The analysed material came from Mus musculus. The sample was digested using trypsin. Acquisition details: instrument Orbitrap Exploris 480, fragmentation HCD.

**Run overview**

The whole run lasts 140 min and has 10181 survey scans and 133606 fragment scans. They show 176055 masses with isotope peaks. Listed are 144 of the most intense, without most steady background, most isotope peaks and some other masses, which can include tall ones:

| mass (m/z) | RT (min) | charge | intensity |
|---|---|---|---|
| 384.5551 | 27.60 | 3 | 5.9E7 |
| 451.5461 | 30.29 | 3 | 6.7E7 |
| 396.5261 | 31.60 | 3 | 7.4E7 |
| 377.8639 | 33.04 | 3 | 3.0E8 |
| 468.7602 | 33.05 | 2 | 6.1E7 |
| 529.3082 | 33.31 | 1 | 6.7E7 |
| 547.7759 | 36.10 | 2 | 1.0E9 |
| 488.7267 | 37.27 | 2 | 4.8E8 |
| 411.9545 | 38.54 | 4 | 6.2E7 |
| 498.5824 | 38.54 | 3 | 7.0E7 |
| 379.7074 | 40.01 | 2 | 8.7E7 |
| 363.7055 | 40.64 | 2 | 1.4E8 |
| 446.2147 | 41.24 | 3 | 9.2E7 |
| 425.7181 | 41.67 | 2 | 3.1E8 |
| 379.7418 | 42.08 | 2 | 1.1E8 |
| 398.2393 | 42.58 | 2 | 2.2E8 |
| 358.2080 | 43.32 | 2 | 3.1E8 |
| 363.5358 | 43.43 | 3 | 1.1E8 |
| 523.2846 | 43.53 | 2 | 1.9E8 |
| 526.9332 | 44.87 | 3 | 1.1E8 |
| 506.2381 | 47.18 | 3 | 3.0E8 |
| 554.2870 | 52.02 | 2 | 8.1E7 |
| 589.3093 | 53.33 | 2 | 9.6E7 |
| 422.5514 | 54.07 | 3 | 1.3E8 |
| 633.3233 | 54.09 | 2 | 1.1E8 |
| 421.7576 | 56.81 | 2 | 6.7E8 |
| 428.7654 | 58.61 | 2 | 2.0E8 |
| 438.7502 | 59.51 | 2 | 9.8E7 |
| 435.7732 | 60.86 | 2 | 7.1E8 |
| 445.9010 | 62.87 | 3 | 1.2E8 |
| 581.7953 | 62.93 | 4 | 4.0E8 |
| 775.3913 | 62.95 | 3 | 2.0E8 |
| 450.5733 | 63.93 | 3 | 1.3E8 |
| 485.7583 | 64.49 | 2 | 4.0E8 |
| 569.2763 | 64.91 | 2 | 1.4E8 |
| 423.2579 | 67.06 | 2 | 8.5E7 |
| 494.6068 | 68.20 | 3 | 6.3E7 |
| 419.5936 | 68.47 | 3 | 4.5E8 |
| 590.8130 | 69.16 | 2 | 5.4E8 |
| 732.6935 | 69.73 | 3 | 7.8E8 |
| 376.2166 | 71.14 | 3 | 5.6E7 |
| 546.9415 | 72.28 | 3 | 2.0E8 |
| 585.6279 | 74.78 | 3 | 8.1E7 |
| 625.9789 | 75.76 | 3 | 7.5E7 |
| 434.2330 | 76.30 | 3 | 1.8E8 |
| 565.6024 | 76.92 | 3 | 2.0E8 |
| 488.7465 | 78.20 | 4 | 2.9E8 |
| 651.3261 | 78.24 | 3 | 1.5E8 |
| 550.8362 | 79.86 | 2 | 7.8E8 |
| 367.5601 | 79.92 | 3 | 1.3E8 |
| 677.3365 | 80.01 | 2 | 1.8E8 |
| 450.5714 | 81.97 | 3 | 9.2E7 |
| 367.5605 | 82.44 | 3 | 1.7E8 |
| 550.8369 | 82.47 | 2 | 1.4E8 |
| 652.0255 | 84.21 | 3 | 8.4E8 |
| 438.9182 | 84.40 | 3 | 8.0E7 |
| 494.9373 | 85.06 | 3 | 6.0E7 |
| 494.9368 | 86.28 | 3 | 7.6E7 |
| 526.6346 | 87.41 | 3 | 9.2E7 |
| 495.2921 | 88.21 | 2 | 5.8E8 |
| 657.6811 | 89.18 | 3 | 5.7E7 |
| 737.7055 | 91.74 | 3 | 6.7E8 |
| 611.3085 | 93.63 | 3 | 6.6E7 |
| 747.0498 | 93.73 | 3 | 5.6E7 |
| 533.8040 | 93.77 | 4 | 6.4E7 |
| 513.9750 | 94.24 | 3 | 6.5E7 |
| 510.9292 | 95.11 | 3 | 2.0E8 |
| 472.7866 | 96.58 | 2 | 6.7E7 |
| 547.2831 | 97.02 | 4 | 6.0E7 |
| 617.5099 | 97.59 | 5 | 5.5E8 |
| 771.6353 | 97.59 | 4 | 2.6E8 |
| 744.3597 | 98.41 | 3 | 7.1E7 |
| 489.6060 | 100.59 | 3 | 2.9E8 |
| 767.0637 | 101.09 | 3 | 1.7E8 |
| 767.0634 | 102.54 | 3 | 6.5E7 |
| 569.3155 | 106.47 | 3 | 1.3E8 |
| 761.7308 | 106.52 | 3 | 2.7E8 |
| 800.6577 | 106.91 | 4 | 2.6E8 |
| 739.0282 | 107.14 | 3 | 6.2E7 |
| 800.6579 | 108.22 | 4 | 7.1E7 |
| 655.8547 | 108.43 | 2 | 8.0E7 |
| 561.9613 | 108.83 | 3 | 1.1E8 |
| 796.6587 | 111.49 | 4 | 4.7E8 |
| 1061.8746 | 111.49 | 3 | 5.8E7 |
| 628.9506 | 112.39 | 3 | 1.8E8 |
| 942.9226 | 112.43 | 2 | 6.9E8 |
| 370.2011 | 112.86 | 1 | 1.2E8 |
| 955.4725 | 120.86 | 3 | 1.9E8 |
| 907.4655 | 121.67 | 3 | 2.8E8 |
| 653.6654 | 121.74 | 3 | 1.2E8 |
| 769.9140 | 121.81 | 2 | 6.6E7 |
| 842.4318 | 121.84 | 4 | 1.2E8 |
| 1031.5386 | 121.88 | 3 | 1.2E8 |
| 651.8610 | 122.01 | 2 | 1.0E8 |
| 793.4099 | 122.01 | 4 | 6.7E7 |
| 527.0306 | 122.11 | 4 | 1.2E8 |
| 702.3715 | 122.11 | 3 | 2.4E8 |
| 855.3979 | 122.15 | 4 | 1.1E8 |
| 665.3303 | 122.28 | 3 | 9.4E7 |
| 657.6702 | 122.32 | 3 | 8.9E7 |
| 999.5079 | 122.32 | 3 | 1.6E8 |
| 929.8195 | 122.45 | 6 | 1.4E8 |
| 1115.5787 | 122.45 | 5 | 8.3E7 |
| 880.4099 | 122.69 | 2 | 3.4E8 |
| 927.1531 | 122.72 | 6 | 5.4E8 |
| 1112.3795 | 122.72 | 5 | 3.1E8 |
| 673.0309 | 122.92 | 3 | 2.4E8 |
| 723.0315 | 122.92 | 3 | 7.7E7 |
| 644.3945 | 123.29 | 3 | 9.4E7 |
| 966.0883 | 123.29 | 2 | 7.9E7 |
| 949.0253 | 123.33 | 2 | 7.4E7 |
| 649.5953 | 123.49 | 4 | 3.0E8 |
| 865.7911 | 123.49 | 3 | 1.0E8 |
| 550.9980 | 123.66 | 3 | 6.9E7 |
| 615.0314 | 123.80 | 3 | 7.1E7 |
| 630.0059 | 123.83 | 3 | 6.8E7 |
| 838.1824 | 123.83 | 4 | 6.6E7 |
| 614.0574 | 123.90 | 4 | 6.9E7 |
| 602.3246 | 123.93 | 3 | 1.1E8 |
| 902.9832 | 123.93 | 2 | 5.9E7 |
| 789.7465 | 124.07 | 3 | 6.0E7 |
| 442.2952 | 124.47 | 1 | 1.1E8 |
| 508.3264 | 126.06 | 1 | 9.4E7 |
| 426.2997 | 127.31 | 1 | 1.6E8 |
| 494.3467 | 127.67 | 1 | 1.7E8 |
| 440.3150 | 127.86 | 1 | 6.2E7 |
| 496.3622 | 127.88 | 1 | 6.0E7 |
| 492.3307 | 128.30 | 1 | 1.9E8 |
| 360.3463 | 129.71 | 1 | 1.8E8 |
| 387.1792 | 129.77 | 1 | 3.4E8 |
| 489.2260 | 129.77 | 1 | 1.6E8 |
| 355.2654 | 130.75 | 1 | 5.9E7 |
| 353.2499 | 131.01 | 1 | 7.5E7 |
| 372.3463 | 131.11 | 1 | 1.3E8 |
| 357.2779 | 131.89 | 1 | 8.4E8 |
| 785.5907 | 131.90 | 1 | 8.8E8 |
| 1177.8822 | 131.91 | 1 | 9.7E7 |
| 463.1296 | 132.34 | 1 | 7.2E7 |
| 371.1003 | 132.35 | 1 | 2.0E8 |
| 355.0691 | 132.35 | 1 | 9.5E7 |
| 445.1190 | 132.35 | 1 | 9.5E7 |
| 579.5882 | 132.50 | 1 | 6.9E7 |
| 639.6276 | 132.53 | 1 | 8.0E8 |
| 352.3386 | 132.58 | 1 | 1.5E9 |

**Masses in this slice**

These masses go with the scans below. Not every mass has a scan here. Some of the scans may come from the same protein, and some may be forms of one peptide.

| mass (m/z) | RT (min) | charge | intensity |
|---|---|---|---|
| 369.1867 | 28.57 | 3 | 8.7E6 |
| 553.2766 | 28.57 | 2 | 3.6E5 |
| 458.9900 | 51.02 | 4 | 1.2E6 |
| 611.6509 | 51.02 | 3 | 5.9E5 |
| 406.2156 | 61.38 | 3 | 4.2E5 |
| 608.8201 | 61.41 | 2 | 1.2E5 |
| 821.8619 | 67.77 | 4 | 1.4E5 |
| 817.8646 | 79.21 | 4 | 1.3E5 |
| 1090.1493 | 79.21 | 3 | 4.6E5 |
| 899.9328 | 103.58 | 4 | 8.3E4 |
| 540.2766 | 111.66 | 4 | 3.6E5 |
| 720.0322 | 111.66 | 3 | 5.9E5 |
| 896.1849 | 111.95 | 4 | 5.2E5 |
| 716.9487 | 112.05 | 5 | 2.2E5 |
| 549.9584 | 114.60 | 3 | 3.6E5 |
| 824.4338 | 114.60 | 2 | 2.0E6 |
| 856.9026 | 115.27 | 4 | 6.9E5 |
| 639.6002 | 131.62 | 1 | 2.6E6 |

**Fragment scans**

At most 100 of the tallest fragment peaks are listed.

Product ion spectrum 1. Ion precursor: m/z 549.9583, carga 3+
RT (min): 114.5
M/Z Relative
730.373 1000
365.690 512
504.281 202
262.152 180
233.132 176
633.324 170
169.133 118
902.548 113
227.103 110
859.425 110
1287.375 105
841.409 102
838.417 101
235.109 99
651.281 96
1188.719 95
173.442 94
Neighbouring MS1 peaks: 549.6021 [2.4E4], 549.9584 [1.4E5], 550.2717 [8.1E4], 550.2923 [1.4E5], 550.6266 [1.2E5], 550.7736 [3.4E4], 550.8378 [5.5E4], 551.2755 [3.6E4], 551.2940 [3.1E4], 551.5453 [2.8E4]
Ion assignments: 730.373: y6+; 365.690: y6++; 504.281: y4+; 262.152: y2+; 633.324: y5+; 227.103: int EP; 859.425: y7+; 841.409: y7-H2O+; 235.109: int SF
ID: ASSFVLALEPELESR
Confidence in the match: good
Competing matches: none found

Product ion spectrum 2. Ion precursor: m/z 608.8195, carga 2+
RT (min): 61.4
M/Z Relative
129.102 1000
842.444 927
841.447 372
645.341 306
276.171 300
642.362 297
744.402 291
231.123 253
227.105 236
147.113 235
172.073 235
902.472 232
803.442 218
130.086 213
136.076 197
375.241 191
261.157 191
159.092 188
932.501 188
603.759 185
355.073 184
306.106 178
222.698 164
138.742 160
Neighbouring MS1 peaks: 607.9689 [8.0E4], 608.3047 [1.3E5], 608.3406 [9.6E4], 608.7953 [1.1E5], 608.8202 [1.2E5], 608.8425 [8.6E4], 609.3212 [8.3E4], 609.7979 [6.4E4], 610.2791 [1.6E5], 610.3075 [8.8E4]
Ion assignments: 129.102: y1-H2O+; 147.113: y1+; 172.073: b2+; 803.442: y6+; 130.086: y1-NH3+; 261.157: y2+; 159.092: immonium W; 932.501: y7+
ID: GNLEWLDKNK
Confidence in the match: firm
Competing matches: none found

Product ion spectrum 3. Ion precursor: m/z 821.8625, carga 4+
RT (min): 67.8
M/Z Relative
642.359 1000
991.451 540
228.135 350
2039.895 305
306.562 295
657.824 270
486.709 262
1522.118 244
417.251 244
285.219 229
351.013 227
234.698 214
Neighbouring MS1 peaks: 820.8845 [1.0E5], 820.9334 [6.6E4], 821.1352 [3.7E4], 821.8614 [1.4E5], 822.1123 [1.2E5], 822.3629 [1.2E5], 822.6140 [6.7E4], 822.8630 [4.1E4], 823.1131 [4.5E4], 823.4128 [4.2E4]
Ion assignments: 642.359: y5+; 991.451: y8+; 228.135: b3+; 417.251: y3+
ID: AGVYPEKDQAENEDGAQENTFSM(ox)DPQLER
Confidence in the match: tentative
Competing matches: none found

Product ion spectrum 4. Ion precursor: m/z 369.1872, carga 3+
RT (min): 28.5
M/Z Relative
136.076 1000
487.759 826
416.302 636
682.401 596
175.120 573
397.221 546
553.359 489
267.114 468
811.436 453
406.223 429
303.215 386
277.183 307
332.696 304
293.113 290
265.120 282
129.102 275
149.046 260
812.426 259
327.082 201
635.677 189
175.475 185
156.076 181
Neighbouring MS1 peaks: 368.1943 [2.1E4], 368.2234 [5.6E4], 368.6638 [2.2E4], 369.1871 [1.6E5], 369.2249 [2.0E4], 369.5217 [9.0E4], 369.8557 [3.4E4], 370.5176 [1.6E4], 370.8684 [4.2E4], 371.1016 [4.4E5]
Ion assignments: 136.076: immonium Y; 487.759: y7++; 416.302: y3+; 682.401: y5+; 175.120: y1+; 397.221: y6-H2O++; 553.359: y4+; 267.114: a2+; 811.436: y6+; 406.223: y6++; 303.215: y2+; 277.183: y4++; 332.696: y5-H2O++; 293.113: int YE; 265.120: int YE-CO
ID: MYEEHLKR
Confidence in the match: firm
Competing matches: none found

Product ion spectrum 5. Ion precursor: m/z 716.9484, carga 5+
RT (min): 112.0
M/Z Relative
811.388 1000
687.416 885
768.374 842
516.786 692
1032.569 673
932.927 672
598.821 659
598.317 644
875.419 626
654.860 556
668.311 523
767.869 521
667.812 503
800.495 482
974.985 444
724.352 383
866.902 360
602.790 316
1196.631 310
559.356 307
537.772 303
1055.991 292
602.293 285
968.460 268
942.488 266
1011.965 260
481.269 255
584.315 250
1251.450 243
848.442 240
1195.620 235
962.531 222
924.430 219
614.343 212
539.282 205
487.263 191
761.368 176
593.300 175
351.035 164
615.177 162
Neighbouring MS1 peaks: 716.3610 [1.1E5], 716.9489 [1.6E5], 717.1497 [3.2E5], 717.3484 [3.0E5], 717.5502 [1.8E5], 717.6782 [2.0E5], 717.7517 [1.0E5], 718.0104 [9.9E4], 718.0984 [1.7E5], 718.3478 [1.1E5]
Ion assignments: 811.388: y14++; 768.374: y13++ isotope; 516.786: b9++; 1032.569: b9+; 932.927: y16++; 598.821: b10++ isotope; 598.317: b10++; 875.419: y15++; 654.860: b11++; 668.311: y11++ isotope; 767.869: y13++; 667.812: y11++; 724.352: y12++; 866.902: y15-NH3++; 602.790: y10++ isotope; 1196.631: b10+ isotope; 537.772: y9++; 602.293: y10++; 968.460: y17++; 1011.965: y18++; 481.269: b8++; 848.442: b7+; 1195.620: b10+; 924.430: y16-NH3++
ID: AFIHHELLAYLYSSADQSSLMEESAEQAQRR
Confidence in the match: firm
Competing matches: none found

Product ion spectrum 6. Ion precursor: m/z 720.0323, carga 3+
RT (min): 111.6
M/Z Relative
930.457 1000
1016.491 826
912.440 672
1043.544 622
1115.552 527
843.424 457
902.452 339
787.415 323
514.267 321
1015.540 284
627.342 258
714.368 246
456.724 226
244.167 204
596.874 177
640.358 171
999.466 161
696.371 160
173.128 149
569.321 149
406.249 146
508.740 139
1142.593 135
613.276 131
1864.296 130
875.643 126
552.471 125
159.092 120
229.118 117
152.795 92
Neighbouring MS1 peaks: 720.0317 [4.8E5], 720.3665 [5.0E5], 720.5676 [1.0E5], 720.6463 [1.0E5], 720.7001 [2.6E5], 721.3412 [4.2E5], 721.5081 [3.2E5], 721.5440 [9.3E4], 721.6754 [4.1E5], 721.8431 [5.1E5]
Ion assignments: 930.457: b8+; 1016.491: y8+; 912.440: b8-H2O+; 1043.544: b9+; 1115.552: y9+; 843.424: b7+; 902.452: y7+; 787.415: y6+; 514.267: b4+; 1015.540: a9+; 627.342: b5+; 714.368: b6+; 456.724: b8-H2O++; 640.358: y5+; 999.466: y8-NH3+; 696.371: b6-H2O+; 569.321: y4+; 406.249: y3+; 508.740: y8++; 1142.593: b10+; 229.118: int DL
ID: RLEDLSESIVNDFAYMKK
Confidence in the match: firm
Competing matches: none found

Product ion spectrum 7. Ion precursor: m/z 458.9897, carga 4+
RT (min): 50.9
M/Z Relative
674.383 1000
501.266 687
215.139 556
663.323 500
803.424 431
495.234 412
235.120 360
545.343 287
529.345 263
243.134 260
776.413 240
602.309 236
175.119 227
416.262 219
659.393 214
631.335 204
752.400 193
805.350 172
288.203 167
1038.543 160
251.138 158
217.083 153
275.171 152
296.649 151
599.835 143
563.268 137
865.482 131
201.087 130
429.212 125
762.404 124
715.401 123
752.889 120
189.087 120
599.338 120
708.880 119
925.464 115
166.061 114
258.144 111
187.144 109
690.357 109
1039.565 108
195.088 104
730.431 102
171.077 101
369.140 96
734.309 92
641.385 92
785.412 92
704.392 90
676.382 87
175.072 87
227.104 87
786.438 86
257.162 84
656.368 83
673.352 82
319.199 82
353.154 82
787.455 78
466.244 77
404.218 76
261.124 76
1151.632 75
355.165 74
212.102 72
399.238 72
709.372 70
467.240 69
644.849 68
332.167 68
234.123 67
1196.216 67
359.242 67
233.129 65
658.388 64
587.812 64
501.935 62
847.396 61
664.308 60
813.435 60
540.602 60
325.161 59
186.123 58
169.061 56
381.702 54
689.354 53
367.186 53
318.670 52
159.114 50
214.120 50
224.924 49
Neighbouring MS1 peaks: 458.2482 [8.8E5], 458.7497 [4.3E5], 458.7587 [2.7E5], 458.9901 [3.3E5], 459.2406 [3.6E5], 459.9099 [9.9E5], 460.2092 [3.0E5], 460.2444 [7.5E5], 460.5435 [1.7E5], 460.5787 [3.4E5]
Ion assignments: 215.139: b2+; 752.400: y14++; 1038.543: y9+; 563.268: y5+; 762.404: y7+; 708.880: y13++; 925.464: y8+; 187.144: a2+; 673.352: y12++; 319.199: y3+; 1151.632: y10+; 467.240: b13+++; 644.849: y11++; 501.935: y14+++; 664.308: b7-H2O+; 381.702: y7++
ID: ITDSAGHILYAKEDATK
Confidence in the match: firm
Competing matches: none found
Likely interfering peptide: PHPYPALTPEQK (3+), giving 235.120: b2+; 275.171: y2+; 495.234: b4+; 501.266: y4+; 663.323: b6+; 715.401: y6+; 776.413: b7+; 786.438: y7+

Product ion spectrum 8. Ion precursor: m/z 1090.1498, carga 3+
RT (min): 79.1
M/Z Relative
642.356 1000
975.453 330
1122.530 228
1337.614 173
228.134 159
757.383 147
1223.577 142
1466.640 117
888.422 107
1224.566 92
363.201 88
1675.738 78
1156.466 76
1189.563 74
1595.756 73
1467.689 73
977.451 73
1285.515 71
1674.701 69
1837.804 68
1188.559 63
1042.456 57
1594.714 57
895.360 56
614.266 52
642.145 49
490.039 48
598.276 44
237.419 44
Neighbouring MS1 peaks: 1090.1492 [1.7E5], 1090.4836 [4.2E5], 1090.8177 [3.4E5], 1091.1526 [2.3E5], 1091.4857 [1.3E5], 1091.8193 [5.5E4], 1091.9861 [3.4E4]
Ion assignments: 642.356: y5+; 975.453: y8+; 1122.530: y9+; 1337.614: y11+; 228.134: b3+; 757.383: y6+; 1223.577: y10+; 1466.640: y12+; 888.422: y7+; 1189.563: b11+ isotope; 1674.701: b16+; 1837.804: y16+; 1188.559: b11+; 1594.714: y13+
ID: AGVYPEKDQAENEDGAQENTFSMDPQLER
Confidence in the match: good
Competing matches: none found

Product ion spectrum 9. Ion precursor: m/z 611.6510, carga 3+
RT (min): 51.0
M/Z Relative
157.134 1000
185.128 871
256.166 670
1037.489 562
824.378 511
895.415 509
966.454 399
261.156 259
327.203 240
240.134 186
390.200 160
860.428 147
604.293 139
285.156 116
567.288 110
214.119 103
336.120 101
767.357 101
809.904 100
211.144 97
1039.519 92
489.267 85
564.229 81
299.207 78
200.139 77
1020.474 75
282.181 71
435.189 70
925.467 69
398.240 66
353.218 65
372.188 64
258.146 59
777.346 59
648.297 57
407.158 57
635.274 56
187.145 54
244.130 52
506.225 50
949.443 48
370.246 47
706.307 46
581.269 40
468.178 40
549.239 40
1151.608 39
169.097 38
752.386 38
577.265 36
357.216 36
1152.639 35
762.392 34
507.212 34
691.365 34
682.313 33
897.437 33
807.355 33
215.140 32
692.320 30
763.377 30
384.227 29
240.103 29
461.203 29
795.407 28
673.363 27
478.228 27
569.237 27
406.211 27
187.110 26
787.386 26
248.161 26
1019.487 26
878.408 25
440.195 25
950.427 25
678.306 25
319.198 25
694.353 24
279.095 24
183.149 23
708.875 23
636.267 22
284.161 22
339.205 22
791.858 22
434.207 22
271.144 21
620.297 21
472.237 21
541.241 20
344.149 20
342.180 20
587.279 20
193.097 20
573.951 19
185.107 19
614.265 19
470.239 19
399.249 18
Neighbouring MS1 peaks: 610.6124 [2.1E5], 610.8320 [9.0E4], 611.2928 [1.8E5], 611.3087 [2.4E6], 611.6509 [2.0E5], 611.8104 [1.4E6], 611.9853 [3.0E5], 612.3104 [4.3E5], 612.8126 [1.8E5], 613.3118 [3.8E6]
The same neutral mass as scan 7, in a different charge state and at about the same time. Shared peaks include that scan's b2+, y3+, y7+, y8+, y10+, y12++, y13++ and y14++.
Ion assignments: 860.428: y16++; 809.904: y15++; 925.467: y8+; 187.145: a2+; 1151.608: y10+; 752.386: y14++; 762.392: y7+; 691.365: y6+; 682.313: b7+; 215.140: b2+; 795.407: b8+; 673.363: y12++; 248.161: y2+; 319.198: y3+; 708.875: y13++
ID: ITDSAGHILYAKEDATK
Confidence in the match: good
Competing matches: none found

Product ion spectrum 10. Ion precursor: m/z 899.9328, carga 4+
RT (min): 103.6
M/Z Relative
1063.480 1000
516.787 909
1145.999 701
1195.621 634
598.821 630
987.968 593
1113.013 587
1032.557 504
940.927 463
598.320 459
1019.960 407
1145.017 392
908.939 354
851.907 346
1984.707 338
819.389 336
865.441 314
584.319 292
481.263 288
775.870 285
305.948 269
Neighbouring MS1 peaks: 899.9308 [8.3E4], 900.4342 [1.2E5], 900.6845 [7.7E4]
Against scan 5, this peptide measures about 16.00 Da heavier. The peaks in common include that scan's b8++, b9+, b9++, b10+ and b10++. Shifted by that mass, divided by the ion's charge: scan 5's y13++ to 775.870, y14++ to 819.389, y16++ to 940.927, y18++ to 1019.960.
Ion assignments: 1063.480: y19++; 516.787: b9++; 1195.621: b10+; 598.821: b10++ isotope; 987.968: y18-CH4SO++; 1113.013: y20-CH4SO++; 1032.557: b9+; 940.927: y16++; 598.320: b10++; 1019.960: y18++; 1145.017: y20++; 819.389: y14++; 481.263: b8++; 775.870: y13++
ID: AFIHHELLAYLYSSADQSSLM(ox)EESAEQAQRR
Confidence in the match: good
Competing matches: none found

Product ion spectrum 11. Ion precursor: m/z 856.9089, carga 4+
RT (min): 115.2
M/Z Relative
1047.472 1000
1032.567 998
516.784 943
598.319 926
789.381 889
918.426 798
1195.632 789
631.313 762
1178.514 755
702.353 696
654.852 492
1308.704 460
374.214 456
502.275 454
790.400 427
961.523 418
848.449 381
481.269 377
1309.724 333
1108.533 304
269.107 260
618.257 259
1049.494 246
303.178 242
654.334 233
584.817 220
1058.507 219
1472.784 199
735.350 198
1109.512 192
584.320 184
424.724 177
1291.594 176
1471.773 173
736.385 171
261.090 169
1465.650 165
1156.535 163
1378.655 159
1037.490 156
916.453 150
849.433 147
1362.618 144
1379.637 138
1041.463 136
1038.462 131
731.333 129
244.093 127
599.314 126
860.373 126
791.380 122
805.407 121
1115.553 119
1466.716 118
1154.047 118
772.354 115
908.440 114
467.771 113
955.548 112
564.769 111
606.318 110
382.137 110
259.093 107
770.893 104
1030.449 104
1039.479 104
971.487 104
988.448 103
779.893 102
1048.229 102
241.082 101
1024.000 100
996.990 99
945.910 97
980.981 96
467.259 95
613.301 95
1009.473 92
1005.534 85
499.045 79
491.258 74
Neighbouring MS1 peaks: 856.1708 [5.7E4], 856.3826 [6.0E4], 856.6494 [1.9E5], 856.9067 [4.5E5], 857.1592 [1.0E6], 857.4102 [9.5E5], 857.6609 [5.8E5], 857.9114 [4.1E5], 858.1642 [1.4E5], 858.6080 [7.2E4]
Relative to scan 5, the neutral mass is about 156.10 Da lighter. Shared peaks include that scan's b7+, b8++, b9+, b9++, b10+, b10++ and b11++.
Ion assignments: 1047.472: y9+; 1032.567: b9+; 516.784: b9++; 598.319: b10++; 789.381: y7+; 918.426: y8+; 1195.632: b10+; 631.313: y5+; 1178.514: y10+; 702.353: y6+; 654.852: b11++; 1308.704: b11+; 374.214: y3+; 502.275: y4+; 961.523: b8+; 848.449: b7+; 481.269: b8++; 303.178: y2+; 1058.507: b19-H2O++; 1472.784: b12+ isotope; 735.350: b6+; 424.724: b7++; 1291.594: y11+; 1471.773: b12+; 736.385: b12++; 261.090: int ME; 1465.650: y13+; 916.453: b16++; 244.093: int DQ; 1115.553: b20-NH3++; 772.354: y7-NH3+; 908.440: b24+++; 606.318: b5+; 259.093: int EE; 770.893: b13-H2O++; 1030.449: y9-NH3+; 971.487: b17-H2O++; 779.893: b13++; 241.082: int EE-H2O; 1024.000: b18++; 613.301: y5-H2O+; 491.258: b12+++
ID: AFIHHELLAYLYSSADQSSLMEESAEQAQR
Confidence in the match: firm
Competing matches: none found

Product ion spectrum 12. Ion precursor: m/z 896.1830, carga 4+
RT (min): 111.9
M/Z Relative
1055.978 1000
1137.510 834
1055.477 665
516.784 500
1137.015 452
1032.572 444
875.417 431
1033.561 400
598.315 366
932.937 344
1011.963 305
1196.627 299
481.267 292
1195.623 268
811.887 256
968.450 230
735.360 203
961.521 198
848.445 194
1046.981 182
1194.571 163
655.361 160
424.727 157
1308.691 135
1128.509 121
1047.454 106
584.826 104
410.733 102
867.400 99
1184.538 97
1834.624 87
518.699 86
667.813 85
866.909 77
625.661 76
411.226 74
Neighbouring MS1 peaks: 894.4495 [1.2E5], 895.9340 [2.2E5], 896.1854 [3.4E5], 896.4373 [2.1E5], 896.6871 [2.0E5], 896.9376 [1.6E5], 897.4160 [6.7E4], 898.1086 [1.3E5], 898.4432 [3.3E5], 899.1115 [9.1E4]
Ion assignments: 1055.978: y19++ isotope; 1137.510: y20++ isotope; 1055.477: y19++; 516.784: b9++; 1137.015: y20++; 1032.572: b9+; 875.417: y15++; 598.315: b10++; 932.937: y16++; 1011.963: y18++; 1196.627: b10+ isotope; 481.267: b8++; 1195.623: b10+; 968.450: y17++; 735.360: b6+; 961.521: b8+; 848.445: b7+; 1046.981: y19-NH3++; 424.727: b7++; 1128.509: y20-NH3++; 1184.538: y21-H2O++; 667.813: y11++; 866.909: y15-NH3++
ID: AFIHHELLAYLYSSADQSSLMEESAEQAQRR picked at isotope +1
Confidence in the match: good
Competing matches: none found

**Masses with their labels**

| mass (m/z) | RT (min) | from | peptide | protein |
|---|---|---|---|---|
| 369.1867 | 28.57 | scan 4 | MYEEHLKR | Erh |
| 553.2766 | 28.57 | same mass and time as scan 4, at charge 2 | MYEEHLKR | Erh |
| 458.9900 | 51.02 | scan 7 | ITDSAGHILYAKEDATK | Tmed10 |
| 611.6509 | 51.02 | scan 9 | ITDSAGHILYAKEDATK | Tmed10 |
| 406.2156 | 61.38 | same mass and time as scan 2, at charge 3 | GNLEWLDKNK | Vps25 |
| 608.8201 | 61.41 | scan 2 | GNLEWLDKNK | Vps25 |
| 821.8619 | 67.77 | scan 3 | AGVYPEKDQAENEDGAQENTFSM(ox)DPQLER (uncertain) | Dnm2, if the peptide is right |
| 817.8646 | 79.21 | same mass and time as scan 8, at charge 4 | AGVYPEKDQAENEDGAQENTFSMDPQLER | Dnm2 |
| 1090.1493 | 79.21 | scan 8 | AGVYPEKDQAENEDGAQENTFSMDPQLER | Dnm2 |
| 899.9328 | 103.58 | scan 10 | AFIHHELLAYLYSSADQSSLM(ox)EESAEQAQRR | Dnm2 |
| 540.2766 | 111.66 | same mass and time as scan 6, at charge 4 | RLEDLSESIVNDFAYMKK | Tmed10 |
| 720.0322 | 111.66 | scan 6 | RLEDLSESIVNDFAYMKK | Tmed10 |
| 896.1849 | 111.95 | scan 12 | AFIHHELLAYLYSSADQSSLMEESAEQAQRR picked at isotope +1 | Dnm2 |
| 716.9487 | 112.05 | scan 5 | AFIHHELLAYLYSSADQSSLMEESAEQAQRR | Dnm2 |
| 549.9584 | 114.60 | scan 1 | ASSFVLALEPELESR | Rpn1 |
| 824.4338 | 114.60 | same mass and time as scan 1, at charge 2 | ASSFVLALEPELESR | Rpn1 |
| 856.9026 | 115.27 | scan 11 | AFIHHELLAYLYSSADQSSLMEESAEQAQR | Dnm2 |
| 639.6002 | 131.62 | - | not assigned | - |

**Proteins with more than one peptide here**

- Scans 5, 8, 10, 11 and 12: 3 peptides of Dynamin-2 (Dnm2, P39054). These scans cover residues 623-651 and 689-719 of its 870 residues. Scan 3 may belong here too.
- Scans 6, 7 and 9: 2 peptides of Transmembrane emp24 domain-containing protein 10 (Tmed10, Q9D1D4). These scans cover residues 76-92 and 153-170 of its 219 residues.